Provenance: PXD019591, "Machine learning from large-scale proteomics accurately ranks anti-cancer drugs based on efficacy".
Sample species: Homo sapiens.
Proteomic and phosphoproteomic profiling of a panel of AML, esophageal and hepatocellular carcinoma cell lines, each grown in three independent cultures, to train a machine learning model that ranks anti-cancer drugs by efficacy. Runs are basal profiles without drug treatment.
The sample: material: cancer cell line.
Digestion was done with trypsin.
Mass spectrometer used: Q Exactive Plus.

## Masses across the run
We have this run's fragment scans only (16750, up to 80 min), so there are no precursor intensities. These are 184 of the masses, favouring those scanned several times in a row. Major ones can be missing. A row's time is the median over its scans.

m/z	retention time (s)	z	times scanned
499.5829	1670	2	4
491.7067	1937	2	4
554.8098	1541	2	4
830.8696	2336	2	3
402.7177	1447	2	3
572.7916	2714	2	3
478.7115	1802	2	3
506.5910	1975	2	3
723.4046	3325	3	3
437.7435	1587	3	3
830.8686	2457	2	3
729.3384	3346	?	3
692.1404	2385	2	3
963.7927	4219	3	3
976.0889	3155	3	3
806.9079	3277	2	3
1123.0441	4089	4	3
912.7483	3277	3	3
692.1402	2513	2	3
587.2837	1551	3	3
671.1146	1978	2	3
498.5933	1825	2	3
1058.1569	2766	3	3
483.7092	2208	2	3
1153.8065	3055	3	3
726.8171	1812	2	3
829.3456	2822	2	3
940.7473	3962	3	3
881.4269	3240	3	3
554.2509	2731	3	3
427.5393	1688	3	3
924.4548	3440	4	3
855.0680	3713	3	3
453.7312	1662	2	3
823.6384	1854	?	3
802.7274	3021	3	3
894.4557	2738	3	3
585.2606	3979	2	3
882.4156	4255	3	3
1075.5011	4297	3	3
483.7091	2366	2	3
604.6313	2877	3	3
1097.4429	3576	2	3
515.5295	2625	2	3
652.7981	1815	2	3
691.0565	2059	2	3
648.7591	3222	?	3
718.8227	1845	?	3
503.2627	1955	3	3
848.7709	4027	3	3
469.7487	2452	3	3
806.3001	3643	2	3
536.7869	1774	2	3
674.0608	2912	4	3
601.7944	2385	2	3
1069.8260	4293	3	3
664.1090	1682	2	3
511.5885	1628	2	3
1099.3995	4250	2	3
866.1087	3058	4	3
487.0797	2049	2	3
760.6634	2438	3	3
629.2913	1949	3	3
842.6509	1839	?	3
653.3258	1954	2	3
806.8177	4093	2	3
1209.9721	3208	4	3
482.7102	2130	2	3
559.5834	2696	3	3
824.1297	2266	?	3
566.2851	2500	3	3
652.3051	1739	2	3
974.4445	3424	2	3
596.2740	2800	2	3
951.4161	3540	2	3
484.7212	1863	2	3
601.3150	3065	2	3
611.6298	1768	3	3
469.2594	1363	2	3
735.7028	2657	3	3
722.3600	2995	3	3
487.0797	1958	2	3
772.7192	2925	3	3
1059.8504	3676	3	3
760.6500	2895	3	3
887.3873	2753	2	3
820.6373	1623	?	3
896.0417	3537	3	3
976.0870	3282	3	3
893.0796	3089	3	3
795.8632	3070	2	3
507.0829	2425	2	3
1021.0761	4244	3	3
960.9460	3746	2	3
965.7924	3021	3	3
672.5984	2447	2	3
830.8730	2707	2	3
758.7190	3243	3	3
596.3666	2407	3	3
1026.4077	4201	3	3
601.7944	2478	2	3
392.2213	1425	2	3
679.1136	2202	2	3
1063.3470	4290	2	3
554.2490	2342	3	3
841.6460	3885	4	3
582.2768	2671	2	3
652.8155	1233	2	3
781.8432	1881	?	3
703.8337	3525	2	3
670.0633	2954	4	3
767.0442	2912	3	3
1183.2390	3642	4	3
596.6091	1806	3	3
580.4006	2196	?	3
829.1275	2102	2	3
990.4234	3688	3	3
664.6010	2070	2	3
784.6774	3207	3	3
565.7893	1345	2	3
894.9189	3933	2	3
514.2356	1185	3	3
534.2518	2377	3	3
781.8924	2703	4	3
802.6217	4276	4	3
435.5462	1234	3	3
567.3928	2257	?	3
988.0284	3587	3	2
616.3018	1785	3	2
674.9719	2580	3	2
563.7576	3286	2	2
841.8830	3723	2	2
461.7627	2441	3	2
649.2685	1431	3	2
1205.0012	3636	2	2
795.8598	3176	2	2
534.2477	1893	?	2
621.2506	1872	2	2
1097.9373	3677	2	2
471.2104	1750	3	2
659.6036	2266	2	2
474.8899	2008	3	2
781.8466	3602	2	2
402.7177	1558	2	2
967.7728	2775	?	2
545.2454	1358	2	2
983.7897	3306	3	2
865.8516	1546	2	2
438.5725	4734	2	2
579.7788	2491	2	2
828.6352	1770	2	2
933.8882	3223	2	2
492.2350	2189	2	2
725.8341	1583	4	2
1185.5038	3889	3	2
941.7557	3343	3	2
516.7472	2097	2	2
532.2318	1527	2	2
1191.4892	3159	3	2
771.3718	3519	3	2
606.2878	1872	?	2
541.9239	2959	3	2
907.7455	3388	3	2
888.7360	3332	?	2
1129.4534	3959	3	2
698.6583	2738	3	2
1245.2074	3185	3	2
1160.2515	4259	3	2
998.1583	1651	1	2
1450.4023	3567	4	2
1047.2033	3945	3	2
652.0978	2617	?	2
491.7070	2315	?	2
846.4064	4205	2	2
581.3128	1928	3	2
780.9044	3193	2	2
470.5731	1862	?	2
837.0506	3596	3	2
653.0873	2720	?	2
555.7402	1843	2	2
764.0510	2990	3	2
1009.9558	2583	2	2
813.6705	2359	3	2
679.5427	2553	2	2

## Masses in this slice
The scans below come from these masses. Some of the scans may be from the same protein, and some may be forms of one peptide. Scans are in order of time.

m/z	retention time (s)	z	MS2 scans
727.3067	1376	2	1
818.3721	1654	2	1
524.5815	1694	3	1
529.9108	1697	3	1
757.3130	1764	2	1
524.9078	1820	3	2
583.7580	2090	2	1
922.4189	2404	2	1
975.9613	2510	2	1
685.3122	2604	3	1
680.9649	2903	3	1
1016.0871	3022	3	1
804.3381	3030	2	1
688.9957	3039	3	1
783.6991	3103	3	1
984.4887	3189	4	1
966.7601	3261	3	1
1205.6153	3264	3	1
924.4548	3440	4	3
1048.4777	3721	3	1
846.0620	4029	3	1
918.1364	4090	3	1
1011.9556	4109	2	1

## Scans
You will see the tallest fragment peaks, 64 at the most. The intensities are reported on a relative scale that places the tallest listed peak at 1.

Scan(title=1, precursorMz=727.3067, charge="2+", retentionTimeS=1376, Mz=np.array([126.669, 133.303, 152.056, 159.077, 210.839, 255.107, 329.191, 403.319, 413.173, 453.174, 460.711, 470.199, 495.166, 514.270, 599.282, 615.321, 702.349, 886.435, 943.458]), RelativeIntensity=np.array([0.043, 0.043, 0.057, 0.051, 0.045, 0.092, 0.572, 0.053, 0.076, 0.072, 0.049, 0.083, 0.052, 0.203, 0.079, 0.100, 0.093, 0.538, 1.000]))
Putative IDs:
#1 TGS[Phospho]GQGPSSTGQPGR (0.90)
#2 T[Phospho]GSGQGPSSTGQPGR (0.05)
The doubt is over which residue is modified.
Assigned peaks (top candidate): 329.191 -> y_3 +PGR; 514.270 -> y_5 +GQ; 615.321 -> y_6 +T; 702.349 -> y_7 +S; 886.435 -> y_9 +PS; 943.458 -> y_10 +G; 159.077 -> b_2 +TG; 599.282 -> y_13-H3PO4 2+; 413.173 -> b_5-H3PO4; 470.199 -> b_6-H3PO4

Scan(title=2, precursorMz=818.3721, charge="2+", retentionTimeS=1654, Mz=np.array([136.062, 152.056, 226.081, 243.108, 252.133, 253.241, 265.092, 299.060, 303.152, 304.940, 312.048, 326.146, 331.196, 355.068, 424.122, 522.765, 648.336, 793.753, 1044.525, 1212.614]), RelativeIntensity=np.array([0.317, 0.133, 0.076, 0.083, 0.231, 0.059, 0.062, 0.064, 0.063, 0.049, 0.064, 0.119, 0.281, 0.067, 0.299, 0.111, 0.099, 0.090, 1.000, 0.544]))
Putative IDs:
#1 NQT[Phospho]PAPSAAQTSAPSK (0.90)
Assigned peaks: 331.196 -> y_3 +PSK; 1044.525 -> y_11; 522.765 -> y_11 2+; 1212.614 -> y_13 +PA; 243.108 -> b_2 +NQ; 424.122 -> b_3 +T[Phospho]; 648.336 -> y_14-H3PO4 2+; 226.081 -> b_2-NH3; 326.146 -> b_3-H3PO4

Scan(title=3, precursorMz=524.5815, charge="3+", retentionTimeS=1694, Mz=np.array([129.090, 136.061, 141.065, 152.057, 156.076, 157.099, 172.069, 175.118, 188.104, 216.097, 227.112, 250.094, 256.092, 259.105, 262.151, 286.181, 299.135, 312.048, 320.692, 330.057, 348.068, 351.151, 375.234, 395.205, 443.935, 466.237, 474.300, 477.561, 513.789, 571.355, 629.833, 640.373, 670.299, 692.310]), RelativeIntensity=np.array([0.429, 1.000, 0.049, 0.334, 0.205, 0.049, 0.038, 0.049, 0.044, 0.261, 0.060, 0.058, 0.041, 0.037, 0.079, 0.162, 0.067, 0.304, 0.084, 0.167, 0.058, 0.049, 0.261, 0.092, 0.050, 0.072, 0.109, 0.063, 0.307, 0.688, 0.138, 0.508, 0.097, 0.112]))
Putative IDs:
#1 TNTMNGSKS[Phospho]PVISR (0.98)
Assigned peaks: 175.118 -> y_1 +R; 262.151 -> y_2 +S; 375.234 -> y_3 +I; 474.300 -> y_4 +V; 571.355 -> y_5 +P; 286.181 -> y_5 2+; 216.097 -> b_2 +TN; 640.373 -> y_6-H3PO4; 320.692 -> y_6-H3PO4 2+; 513.789 -> y_10-H3PO4 2+; 629.833 -> y_12-H3PO4 2+; 670.299 -> y_12-NH3 2+; 299.135 -> b_3-H2O; 188.104 -> a_2; 172.069 -> int NG

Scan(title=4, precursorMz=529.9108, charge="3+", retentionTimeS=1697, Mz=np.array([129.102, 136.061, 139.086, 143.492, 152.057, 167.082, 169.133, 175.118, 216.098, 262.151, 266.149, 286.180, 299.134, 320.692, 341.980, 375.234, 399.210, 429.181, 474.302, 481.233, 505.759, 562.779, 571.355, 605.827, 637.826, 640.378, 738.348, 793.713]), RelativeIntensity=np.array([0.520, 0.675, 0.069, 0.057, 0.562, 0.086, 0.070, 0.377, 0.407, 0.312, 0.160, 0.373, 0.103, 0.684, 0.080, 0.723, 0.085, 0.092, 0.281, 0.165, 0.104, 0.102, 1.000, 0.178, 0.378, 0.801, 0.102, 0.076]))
Compared with scan 3, this peptide measures about 15.99 Da heavier. Shared peaks include that scan's b_2, y_1, y_2, y_3, y_4, y_5 and y_5 2+.
Putative IDs:
#1 TNTM[Oxidation]NGSKS[Phospho]PVISR (0.98)
Assigned peaks: 175.118 -> y_1 +R; 262.151 -> y_2 +S; 375.234 -> y_3 +I; 474.302 -> y_4 +V; 571.355 -> y_5 +P; 286.180 -> y_5 2+; 738.348 -> y_6 +S[Phospho]; 505.759 -> y_9 2+ +GSK; 562.779 -> y_10 2+ +N; 216.098 -> b_2 +TN; 640.378 -> y_6-H3PO4; 320.692 -> y_6-H3PO4 2+; 637.826 -> y_12-H3PO4 2+; 299.134 -> b_3-H2O

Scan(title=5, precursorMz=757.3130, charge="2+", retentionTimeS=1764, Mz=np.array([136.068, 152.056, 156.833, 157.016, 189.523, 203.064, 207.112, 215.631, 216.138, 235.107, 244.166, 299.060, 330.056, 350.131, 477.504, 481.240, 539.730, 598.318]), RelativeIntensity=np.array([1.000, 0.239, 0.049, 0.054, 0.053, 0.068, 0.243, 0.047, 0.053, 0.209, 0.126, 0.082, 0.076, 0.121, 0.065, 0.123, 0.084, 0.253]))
Putative IDs:
#1 YADSPGASS[Phospho]PEQPK (0.50)
#2 YADS[Phospho]PGASSPEQPK (0.25)
#3 YADSPGAS[Phospho]SPEQPK (0.15)
The doubt is over which residue is modified.
Assigned peaks (top candidate): 244.166 -> y_2 +PK; 598.318 -> y_5 +PEQ; 235.107 -> b_2 +YA; 350.131 -> b_3 +D; 207.112 -> a_2

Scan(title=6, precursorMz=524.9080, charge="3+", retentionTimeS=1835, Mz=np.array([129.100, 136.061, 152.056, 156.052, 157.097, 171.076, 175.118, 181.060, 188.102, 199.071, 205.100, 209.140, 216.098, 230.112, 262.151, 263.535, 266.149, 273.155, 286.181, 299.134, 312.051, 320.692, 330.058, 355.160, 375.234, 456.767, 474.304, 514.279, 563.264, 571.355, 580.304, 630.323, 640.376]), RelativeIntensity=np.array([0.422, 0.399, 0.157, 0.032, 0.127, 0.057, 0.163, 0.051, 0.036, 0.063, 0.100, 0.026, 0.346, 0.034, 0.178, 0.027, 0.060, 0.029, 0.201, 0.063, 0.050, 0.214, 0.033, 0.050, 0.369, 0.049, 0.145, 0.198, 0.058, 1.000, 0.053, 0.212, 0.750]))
Against scan 3, this peptide measures about 0.98 Da heavier. Shared peaks include that scan's b_2, y_1, y_2, y_3, y_4, y_5 and y_5 2+.
Putative IDs:
#1 TNT[Phospho]MN[Deamidated]GSKSPVISR (0.80)
Assigned peaks: 175.118 -> y_1 +R; 262.151 -> y_2 +S; 375.234 -> y_3 +I; 474.304 -> y_4 +V; 571.355 -> y_5 +P; 286.181 -> y_5 2+; 216.098 -> b_2 +TN; 640.376 -> y_6-H2O; 320.692 -> y_6-H2O 2+; 456.767 -> y_9-H2O 2+; 514.279 -> y_10-H2O 2+; 630.323 -> y_12-H3PO4 2+; 199.071 -> b_2-NH3; 299.134 -> b_3-H3PO4; 188.102 -> a_2; 273.155 -> int GSK

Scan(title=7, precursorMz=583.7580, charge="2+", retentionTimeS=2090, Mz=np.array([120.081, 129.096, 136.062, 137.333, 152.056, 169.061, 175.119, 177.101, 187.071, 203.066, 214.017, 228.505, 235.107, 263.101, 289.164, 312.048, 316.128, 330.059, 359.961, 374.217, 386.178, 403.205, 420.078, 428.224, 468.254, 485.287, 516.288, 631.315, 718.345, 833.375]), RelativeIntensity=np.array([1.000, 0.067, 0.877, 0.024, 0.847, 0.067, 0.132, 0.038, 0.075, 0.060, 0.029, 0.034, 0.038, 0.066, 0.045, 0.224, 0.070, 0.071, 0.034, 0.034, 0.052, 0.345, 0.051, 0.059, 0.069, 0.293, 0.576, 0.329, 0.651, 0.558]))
Putative IDs:
#1 EGFDSDINNR (0.99)
Assigned peaks: 175.119 -> y_1 +R; 289.164 -> y_2 +N; 403.205 -> y_3 +N; 516.288 -> y_4 +I; 631.315 -> y_5 +D; 718.345 -> y_6 +S; 833.375 -> y_7 +D; 187.071 -> b_2 +EG; 386.178 -> y_3-NH3; 169.061 -> b_2-H2O; 316.128 -> b_3-H2O; 203.066 -> int DS; 235.107 -> int FD-CO; 263.101 -> int FD; 120.081 -> F immonium

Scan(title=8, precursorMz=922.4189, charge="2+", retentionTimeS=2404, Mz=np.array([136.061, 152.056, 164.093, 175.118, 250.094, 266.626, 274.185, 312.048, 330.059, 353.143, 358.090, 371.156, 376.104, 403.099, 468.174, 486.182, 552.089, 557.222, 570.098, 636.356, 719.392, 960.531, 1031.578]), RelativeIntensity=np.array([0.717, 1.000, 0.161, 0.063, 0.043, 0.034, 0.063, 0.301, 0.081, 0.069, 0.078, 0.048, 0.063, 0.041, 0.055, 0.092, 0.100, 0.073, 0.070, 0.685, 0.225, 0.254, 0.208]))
Putative IDs:
#1 [Gln->pyro-Glu]-QASTDAGTAGALT[Phospho]PQHVR (0.99)
Assigned peaks: 175.118 -> y_1 +R; 274.185 -> y_2 +V; 636.356 -> y_5 +PQH; 371.156 -> b_4; 486.182 -> b_5 +D; 557.222 -> b_6 +A; 719.392 -> y_6-H3PO4; 960.531 -> y_9-H3PO4; 1031.578 -> y_10-H3PO4; 353.143 -> b_4-H2O; 468.174 -> b_5-H2O

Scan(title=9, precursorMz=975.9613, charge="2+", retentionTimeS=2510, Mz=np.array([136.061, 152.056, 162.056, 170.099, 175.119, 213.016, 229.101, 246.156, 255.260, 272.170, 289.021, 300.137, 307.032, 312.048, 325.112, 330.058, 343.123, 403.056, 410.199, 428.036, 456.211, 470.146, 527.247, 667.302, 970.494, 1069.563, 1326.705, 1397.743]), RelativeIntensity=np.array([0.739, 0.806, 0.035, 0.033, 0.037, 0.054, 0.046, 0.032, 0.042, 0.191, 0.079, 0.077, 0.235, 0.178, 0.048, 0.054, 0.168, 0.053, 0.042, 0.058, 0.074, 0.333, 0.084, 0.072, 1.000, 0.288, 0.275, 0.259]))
Putative IDs:
#1 S[Phospho]TGDIAGTVVPETNKEPR (0.65)
#2 ST[Phospho]GDIAGTVVPETNKEPR (0.25)
The doubt is over which residue is modified.
Assigned peaks (top candidate): 175.119 -> y_1 +R; 272.170 -> y_2 +P; 970.494 -> y_8; 1069.563 -> y_9 +V; 1326.705 -> y_12 +GTV; 1397.743 -> y_13 +A; 343.123 -> b_4-H3PO4; 456.211 -> b_5-H3PO4; 527.247 -> b_6-H3PO4

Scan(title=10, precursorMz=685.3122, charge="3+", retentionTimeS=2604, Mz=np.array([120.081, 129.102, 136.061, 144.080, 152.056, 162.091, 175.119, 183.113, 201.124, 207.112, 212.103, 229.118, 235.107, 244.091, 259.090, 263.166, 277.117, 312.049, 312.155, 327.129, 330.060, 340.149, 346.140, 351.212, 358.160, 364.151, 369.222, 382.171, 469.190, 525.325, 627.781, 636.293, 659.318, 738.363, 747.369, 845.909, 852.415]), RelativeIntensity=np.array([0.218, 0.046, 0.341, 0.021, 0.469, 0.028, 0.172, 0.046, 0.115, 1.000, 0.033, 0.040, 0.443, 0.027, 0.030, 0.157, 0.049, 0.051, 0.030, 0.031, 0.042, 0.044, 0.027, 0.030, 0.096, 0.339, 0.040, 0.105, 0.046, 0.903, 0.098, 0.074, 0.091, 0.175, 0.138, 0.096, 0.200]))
Putative IDs:
#1 SFEVEEVETPNST[Phospho]PPRR (0.50)
#2 SFEVEEVET[Phospho]PNSTPPRR (0.20)
#3 SFEVEEVETPNS[Phospho]TPPRR (0.20)
The doubt is over which residue is modified.
Assigned peaks (top candidate): 175.119 -> y_1 +R; 525.325 -> y_4 +PPR; 263.166 -> y_4 2+; 235.107 -> b_2 +SF; 364.151 -> b_3 +E; 747.369 -> y_13-H3PO4 2+; 346.140 -> b_3-H2O; 207.112 -> a_2; 201.124 -> int EV-CO; 212.103 -> int PN; 229.118 -> int EV; 259.090 -> int EE; 277.117 -> int FE; 340.149 -> int EVE-H2O; 351.212 -> int PPR; 358.160 -> int EVE; 120.081 -> F immonium

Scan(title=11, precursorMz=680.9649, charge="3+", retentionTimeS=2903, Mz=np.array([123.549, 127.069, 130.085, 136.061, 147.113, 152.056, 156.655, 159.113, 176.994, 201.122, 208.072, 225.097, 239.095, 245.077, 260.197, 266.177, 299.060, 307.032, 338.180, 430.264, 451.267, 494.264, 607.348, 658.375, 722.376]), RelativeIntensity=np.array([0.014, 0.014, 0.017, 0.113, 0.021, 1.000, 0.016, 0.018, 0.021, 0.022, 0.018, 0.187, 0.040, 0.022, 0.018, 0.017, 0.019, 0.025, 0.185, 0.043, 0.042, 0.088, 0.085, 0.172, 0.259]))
Putative IDs:
#1 SHILEDDENS[Phospho]VDISM[Oxidation]LK (0.99)
Assigned peaks: 147.113 -> y_1 +K; 260.197 -> y_2 +L; 494.264 -> y_4 +SM[Oxidation]; 607.348 -> y_5 +I; 722.376 -> y_6 +D; 225.097 -> b_2 +SH; 338.180 -> b_3 +I; 451.267 -> b_4 +L; 130.085 -> y_1-NH3; 430.264 -> y_4-CH4SO; 658.375 -> y_6-CH4SO

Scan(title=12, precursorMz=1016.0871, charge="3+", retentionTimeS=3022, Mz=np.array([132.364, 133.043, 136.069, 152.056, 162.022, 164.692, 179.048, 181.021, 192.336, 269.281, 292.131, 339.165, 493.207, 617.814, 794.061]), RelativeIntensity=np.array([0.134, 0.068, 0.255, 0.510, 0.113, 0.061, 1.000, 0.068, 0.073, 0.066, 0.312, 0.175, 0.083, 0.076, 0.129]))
Putative IDs:
#1 S[Phospho]PATPQAKPDGVTATAADEEEDEYSGGLC[Carbamidomethyl] (0.30)
#2 SPAT[Phospho]PQAKPDGVTATAADEEEDEYSGGLC[Carbamidomethyl] (0.20)
The doubt is over which residue is modified.
Assigned peaks (top candidate): 179.048 -> y_1 +C[Carbamidomethyl]; 292.131 -> y_2 +L; 493.207 -> y_5 +SGG; 339.165 -> b_4-H3PO4; 133.043 -> C(cam) immonium

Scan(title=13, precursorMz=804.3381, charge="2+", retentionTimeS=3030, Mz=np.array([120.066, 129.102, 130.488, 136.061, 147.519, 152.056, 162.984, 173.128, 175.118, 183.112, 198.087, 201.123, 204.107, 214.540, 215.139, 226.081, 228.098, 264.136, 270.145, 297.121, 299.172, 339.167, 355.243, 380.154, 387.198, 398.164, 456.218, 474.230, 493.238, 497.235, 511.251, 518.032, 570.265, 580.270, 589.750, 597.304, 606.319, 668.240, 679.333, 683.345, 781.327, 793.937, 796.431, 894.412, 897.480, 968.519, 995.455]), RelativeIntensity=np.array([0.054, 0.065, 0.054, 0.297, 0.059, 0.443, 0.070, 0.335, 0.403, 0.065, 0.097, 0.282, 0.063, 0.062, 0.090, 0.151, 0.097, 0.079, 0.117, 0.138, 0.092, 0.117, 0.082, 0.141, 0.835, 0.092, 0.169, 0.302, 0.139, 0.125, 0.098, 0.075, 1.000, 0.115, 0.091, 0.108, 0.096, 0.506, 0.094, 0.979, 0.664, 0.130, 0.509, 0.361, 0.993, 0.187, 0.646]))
Putative IDs:
#1 LSS[Phospho]SSATLLNS[Phospho]PDR (0.50)
#2 LSSS[Phospho]SATLLNS[Phospho]PDR (0.30)
#3 LSSSS[Phospho]ATLLNS[Phospho]PDR (0.15)
The doubt is over which residue is modified.
Assigned peaks (top candidate): 175.118 -> y_1 +R; 387.198 -> y_3 +PD; 668.240 -> y_5 +NS[Phospho]; 781.327 -> y_6 +L; 894.412 -> y_7 +L; 995.455 -> y_8 +T; 201.123 -> b_2 +LS; 456.218 -> y_4-H3PO4; 570.265 -> y_5-H3PO4; 683.345 -> y_6-H3PO4; 796.431 -> y_7-H3PO4; 897.480 -> y_8-H3PO4; 968.519 -> y_9-H3PO4; 183.112 -> b_2-H2O; 270.145 -> b_3-H3PO4; 173.128 -> a_2; 215.139 -> int TL

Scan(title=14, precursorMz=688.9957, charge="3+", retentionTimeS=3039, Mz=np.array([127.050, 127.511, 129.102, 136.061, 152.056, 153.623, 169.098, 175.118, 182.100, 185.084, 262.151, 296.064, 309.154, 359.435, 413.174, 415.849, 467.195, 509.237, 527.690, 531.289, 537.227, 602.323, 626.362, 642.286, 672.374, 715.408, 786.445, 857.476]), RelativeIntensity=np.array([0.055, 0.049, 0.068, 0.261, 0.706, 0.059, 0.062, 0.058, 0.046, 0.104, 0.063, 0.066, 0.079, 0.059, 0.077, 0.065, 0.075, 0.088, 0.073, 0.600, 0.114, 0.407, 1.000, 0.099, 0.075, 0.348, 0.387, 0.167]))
Putative IDs:
#1 S[Phospho]GASGASAAPAASAAAALAPSATR (0.55)
#2 SGAS[Phospho]GASAAPAASAAAALAPSATR (0.15)
#3 SGASGASAAPAAS[Phospho]AAAALAPSATR (0.15)
#4 SGASGAS[Phospho]AAPAASAAAALAPSATR (0.10)
The doubt is over which residue is modified.
Assigned peaks (top candidate): 175.118 -> y_1 +R; 531.289 -> y_5; 602.323 -> y_6 +A; 715.408 -> y_7 +L; 786.445 -> y_8 +A; 857.476 -> y_9 +A; 296.064 -> b_3 +S[Phospho]GA; 127.050 -> b_2-H3PO4; 413.174 -> b_6-H3PO4; 642.286 -> b_9-H3PO4; 169.098 -> int AP

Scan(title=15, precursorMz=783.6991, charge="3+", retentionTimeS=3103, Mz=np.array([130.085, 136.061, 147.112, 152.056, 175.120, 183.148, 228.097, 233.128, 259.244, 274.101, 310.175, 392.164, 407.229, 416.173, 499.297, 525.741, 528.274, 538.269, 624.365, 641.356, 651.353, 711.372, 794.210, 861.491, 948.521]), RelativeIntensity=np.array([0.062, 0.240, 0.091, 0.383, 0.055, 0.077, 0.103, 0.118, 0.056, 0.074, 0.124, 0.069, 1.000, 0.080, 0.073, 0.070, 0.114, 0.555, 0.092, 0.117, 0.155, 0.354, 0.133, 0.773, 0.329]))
Putative IDs:
#1 S[Phospho]KSTAALSGEAASC[Carbamidomethyl]SPIIMPYK (0.40)
#2 SKS[Phospho]TAALSGEAASC[Carbamidomethyl]SPIIMPYK (0.25)
#3 SKST[Phospho]AALSGEAASC[Carbamidomethyl]SPIIMPYK (0.15)
The doubt is over which residue is modified.
Assigned peaks (top candidate): 147.112 -> y_1 +K; 310.175 -> y_2 +Y; 407.229 -> y_3 +P; 538.269 -> y_4 +M; 651.353 -> y_5 +I; 861.491 -> y_7 +PI; 948.521 -> y_8 +S; 130.085 -> y_1-NH3; 528.274 -> b_6-H3PO4; 641.356 -> b_7-H3PO4; 274.101 -> int SGE; 392.164 -> int MPY

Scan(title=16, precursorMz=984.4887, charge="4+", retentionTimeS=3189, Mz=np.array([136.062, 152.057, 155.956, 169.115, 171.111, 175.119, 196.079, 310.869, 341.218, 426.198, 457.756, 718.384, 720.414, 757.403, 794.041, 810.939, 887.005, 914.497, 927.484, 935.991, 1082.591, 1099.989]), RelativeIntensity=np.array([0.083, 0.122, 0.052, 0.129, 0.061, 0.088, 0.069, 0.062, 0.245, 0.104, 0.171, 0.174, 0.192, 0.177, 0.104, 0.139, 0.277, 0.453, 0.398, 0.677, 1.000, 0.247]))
Putative IDs:
#1 RVEIQMPKPAEAPTAPS[Phospho]PAQTLENSEPAPVSQLQSR (0.40)
#2 RVEIQMPKPAEAPTAPSPAQTLENS[Phospho]EPAPVSQLQSR (0.10)
#3 RVEIQMPKPAEAPT[Phospho]APSPAQTLENSEPAPVSQLQSR (0.05)
#4 RVEIQMPKPAEAPTAPSPAQT[Phospho]LENSEPAPVSQLQSR (0.05)
The doubt is over which residue is modified.
Assigned peaks (top candidate): 175.119 -> y_1 +R; 718.384 -> y_6; 914.497 -> y_8 +PV; 457.756 -> y_8 2+; 1082.591 -> y_10 +PA; 757.403 -> b_6

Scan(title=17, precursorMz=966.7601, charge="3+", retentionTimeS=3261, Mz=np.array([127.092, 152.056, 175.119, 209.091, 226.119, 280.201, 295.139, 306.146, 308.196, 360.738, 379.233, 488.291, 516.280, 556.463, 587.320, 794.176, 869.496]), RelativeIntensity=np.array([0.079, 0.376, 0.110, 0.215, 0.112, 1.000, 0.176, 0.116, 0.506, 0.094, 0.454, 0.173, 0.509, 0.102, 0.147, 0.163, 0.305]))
Putative IDs:
#1 [Gln->pyro-Glu]-QPPPLAPQS[Phospho]PQGGVM[Oxidation]GGSNSNQQQQMR (0.25)
#2 [Gln->pyro-Glu]-QPPPLAPQSPQGGVM[Oxidation]GGSNS[Phospho]NQQQQMR (0.15)
#3 [Gln->pyro-Glu]-QPPPLAPQS[Phospho]PQGGVMGGSNSNQQQQM[Oxidation]R (0.10)
#4 [Gln->pyro-Glu]-QPPPLAPQSPQGGVM[Oxidation]GGS[Phospho]NSNQQQQMR (0.10)
The doubt is over which residue is modified.
Assigned peaks (top candidate): 175.119 -> y_1 +R; 209.091 -> b_2 +[Gln->pyro-Glu]-QP; 306.146 -> b_3 +P; 516.280 -> b_5 +PL; 587.320 -> b_6 +A; 308.196 -> int PPL; 379.233 -> int PPLA

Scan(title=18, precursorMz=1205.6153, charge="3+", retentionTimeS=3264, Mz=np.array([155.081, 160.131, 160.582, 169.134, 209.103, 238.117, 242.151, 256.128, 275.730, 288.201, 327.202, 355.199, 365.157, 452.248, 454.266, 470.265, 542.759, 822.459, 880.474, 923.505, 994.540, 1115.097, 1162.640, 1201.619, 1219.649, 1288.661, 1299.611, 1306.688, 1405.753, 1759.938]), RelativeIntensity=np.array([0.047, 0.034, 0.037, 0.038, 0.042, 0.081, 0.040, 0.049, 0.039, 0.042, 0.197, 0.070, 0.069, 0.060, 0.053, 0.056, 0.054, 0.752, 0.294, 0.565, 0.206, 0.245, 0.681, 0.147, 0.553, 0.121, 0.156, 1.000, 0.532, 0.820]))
Putative IDs:
#1 AHSS[Phospho]PASLQLGAVSPGTLTPTGVVSGPAATPTAQHLR (0.60)
#2 AHS[Phospho]SPASLQLGAVSPGTLTPTGVVSGPAATPTAQHLR (0.15)
#3 AHSSPAS[Phospho]LQLGAVSPGTLTPTGVVSGPAATPTAQHLR (0.10)
The doubt is over which residue is modified.
Assigned peaks (top candidate): 288.201 -> y_2 +LR; 822.459 -> y_7; 923.505 -> y_8 +T; 994.540 -> y_9 +A; 1162.640 -> y_11 +PA; 1219.649 -> y_12 +G; 1306.688 -> y_13 +S; 1405.753 -> y_14 +V; 1759.938 -> y_18; 880.474 -> y_18 2+; 1115.097 -> y_23 2+; 209.103 -> b_2 +AH; 1299.611 -> b_13; 365.157 -> b_4-H3PO4; 1201.619 -> b_13-H3PO4; 1288.661 -> b_14-H3PO4; 155.081 -> int PG; 238.117 -> int PAS-H2O; 242.151 -> int LQ; 256.128 -> int PAS; 355.199 -> int AVSP; 454.266 -> int PTGVV

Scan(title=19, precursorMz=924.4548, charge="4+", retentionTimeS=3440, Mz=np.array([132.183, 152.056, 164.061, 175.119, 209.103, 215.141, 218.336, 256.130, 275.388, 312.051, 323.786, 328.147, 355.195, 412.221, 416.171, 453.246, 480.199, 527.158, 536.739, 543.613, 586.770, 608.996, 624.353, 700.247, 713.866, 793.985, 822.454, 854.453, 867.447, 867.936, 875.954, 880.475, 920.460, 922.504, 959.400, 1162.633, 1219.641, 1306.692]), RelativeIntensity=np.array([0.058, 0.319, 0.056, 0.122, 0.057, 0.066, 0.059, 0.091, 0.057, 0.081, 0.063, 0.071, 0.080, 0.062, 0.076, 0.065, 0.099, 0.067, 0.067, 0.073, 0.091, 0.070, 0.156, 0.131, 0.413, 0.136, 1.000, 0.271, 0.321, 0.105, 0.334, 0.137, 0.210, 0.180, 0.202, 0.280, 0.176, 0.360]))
Putative IDs:
#1 AHSS[Phospho]PASLQLGAVS[Phospho]PGTLTPTGVVSGPAATPTAQHLR (0.35)
#2 AHSS[Phospho]PASLQLGAVSPGTLT[Phospho]PTGVVSGPAATPTAQHLR (0.20)
#3 AHS[Phospho]SPASLQLGAVS[Phospho]PGTLTPTGVVSGPAATPTAQHLR (0.10)
#4 AHS[Phospho]SPASLQLGAVSPGTLT[Phospho]PTGVVSGPAATPTAQHLR (0.05)
The doubt is over which residue is modified.
Assigned peaks (top candidate): 175.119 -> y_1 +R; 624.353 -> y_5; 822.454 -> y_7 +PT; 1162.633 -> y_11; 1219.641 -> y_12 +G; 1306.692 -> y_13 +S; 880.475 -> y_18 2+; 209.103 -> b_2 +AH; 416.171 -> b_8 2+; 959.400 -> b_9 +Q; 480.199 -> b_9 2+; 536.739 -> b_10 2+ +L; 453.246 -> y_8-H2O 2+; 922.504 -> y_19-NH3 2+; 700.247 -> b_7-H2O; 256.130 -> int PAS; 355.195 -> int PTGV

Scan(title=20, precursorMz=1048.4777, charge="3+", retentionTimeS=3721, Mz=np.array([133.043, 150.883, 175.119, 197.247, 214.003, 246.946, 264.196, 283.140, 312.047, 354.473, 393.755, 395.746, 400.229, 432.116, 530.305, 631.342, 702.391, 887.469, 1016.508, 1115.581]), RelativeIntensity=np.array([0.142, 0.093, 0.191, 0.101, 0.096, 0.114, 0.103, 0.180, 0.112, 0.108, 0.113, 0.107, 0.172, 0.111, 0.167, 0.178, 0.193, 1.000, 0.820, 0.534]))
Putative IDs:
#1 EAMC[Carbamidomethyl]PGVS[Phospho]GEDSSLLLATQVEGQATNLQR picked at isotope +2 (0.30)
#2 EAMC[Carbamidomethyl]PGVSGEDSS[Phospho]LLLATQVEGQATNLQR picked at isotope +2 (0.25)
#3 EAMC[Carbamidomethyl]PGVSGEDS[Phospho]SLLLATQVEGQATNLQR picked at isotope +2 (0.25)
#4 EAMC[Carbamidomethyl]PGVSGEDSSLLLAT[Phospho]QVEGQATNLQR picked at isotope +2 (0.10)
The doubt is over which residue is modified.
Assigned peaks (top candidate): 175.119 -> y_1 +R; 530.305 -> y_4 +NLQ; 702.391 -> y_6 +AT; 887.469 -> y_8 +GQ; 1016.508 -> y_9 +E; 1115.581 -> y_10 +V; 133.043 -> C(cam) immonium

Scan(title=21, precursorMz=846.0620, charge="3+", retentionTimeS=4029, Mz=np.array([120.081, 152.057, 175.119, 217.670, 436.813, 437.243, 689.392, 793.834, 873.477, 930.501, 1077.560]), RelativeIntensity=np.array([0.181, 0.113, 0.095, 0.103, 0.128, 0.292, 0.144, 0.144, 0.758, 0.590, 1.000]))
Putative IDs:
#1 GSGLGS[Phospho]PTSSFNSTVFGPSSLNSLR (0.25)
#2 GSGLGSPTSSFNS[Phospho]TVFGPSSLNSLR (0.05)
#3 GSGLGSPTSS[Phospho]FNSTVFGPSSLNSLR (0.05)
#4 GSGLGSPTS[Phospho]SFNSTVFGPSSLNSLR (0.05)
The doubt is over which residue is modified.
Assigned peaks (top candidate): 175.119 -> y_1 +R; 689.392 -> y_6; 873.477 -> y_8 +PS; 437.243 -> y_8 2+; 930.501 -> y_9 +G; 1077.560 -> y_10 +F; 120.081 -> F immonium

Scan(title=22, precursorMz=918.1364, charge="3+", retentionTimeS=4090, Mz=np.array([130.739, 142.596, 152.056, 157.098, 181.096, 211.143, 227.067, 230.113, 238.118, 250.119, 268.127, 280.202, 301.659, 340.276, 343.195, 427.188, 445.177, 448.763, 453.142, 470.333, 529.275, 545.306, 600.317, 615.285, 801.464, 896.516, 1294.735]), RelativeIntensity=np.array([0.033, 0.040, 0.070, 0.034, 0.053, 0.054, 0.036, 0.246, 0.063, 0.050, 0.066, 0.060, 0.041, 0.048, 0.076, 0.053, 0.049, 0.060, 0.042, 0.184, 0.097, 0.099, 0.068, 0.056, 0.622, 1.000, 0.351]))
Putative IDs:
#1 TQLWASEPGT[Phospho]PPLPTSLPSQNPILK (0.45)
#2 TQLWAS[Phospho]EPGTPPLPTSLPSQNPILK (0.45)
The doubt is over which residue is modified.
Assigned peaks (top candidate): 470.333 -> y_4; 896.516 -> y_8; 448.763 -> y_8 2+; 1294.735 -> y_12; 801.464 -> y_15 2+ +PPL; 230.113 -> b_2 +TQ; 343.195 -> b_3 +L; 529.275 -> b_4 +W; 600.317 -> b_5 +A; 211.143 -> int PL

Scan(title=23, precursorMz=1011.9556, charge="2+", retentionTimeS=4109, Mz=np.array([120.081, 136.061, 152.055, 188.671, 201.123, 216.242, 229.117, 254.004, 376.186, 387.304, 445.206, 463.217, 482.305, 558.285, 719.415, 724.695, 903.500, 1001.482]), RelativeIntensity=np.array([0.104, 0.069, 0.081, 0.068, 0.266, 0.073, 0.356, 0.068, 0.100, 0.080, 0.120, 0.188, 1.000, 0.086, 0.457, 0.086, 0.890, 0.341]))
Putative IDs:
#1 DLFSLDSEDPSPAS[Phospho]PPLR (0.85)
Assigned peaks: 482.305 -> y_4; 1001.482 -> y_9; 229.117 -> b_2 +DL; 376.186 -> b_3 +F; 463.217 -> b_4 +S; 719.415 -> y_7-H3PO4; 903.500 -> y_9-H3PO4; 445.206 -> b_4-H2O; 558.285 -> b_5-H2O; 201.123 -> a_2; 120.081 -> F immonium

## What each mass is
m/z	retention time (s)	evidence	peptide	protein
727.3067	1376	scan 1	TGS[Phospho]GQGPSSTGQPGR (site uncertain)	AHNAK2
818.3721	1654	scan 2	NQT[Phospho]PAPSAAQTSAPSK	DIP2B
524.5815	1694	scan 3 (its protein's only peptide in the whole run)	TNTMNGSKS[Phospho]PVISR	ENAH (rests on one peptide)
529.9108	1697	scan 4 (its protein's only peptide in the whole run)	TNTM[Oxidation]NGSKS[Phospho]PVISR	ENAH (rests on one peptide)
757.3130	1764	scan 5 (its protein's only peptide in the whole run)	YADSPGASS[Phospho]PEQPK (site uncertain)	ELF1 (rests on one peptide)
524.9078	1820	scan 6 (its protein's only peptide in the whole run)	TNT[Phospho]MN[Deamidated]GSKSPVISR (uncertain)	ENAH, if the peptide is right (rests on one peptide)
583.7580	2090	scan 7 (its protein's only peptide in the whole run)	EGFDSDINNR	ELP5 (rests on one peptide)
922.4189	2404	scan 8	[Gln->pyro-Glu]-QASTDAGTAGALT[Phospho]PQHVR	YAP1
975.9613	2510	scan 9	S[Phospho]TGDIAGTVVPETNKEPR (site uncertain)	TJP2
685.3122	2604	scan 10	SFEVEEVETPNST[Phospho]PPRR (site uncertain)	SEPTIN9
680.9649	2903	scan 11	SHILEDDENS[Phospho]VDISM[Oxidation]LK	WDHD1
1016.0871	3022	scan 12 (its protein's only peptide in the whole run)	S[Phospho]PATPQAKPDGVTATAADEEEDEYSGGLC[Carbamidomethyl] (only a guess)	NAPG, if the peptide is right (rests on one peptide)
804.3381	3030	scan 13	LSS[Phospho]SSATLLNS[Phospho]PDR (site uncertain)	MAP7
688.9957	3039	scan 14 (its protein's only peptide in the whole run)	S[Phospho]GASGASAAPAASAAAALAPSATR (site uncertain)	CENPV (rests on one peptide)
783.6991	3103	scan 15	S[Phospho]KSTAALSGEAASC[Carbamidomethyl]SPIIMPYK (site uncertain)	MAP7
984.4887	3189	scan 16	RVEIQMPKPAEAPTAPS[Phospho]PAQTLENSEPAPVSQLQSR (only a guess)	SEPTIN9, if the peptide is right
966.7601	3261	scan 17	[Gln->pyro-Glu]-QPPPLAPQS[Phospho]PQGGVM[Oxidation]GGSNSNQQQQMR (only a guess)	YAP1, if the peptide is right
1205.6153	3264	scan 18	AHSS[Phospho]PASLQLGAVSPGTLTPTGVVSGPAATPTAQHLR (site uncertain)	YAP1
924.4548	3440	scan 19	AHSS[Phospho]PASLQLGAVS[Phospho]PGTLTPTGVVSGPAATPTAQHLR (only a guess)	YAP1, if the peptide is right
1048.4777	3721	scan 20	EAMC[Carbamidomethyl]PGVS[Phospho]GEDSSLLLATQVEGQATNLQR picked at isotope +2 (site uncertain)	JUP
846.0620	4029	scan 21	GSGLGS[Phospho]PTSSFNSTVFGPSSLNSLR (only a guess)	FOXO3, if the peptide is right
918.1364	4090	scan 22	TQLWASEPGT[Phospho]PPLPTSLPSQNPILK (site uncertain)	SRRT
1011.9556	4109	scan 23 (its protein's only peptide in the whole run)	DLFSLDSEDPSPAS[Phospho]PPLR	PAGR1 (rests on one peptide)

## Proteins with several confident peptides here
- Scans 8 and 18: 2 peptides of Transcriptional coactivator YAP1 (YAP1, P46937). These scans cover residues 107-161 of its 504 residues. Scans 17 and 19 may belong here too.
- Scans 13 and 15: 2 peptides of Ensconsin (MAP7, Q14244). These scans cover residues 199-212 and 240-261 of its 749 residues.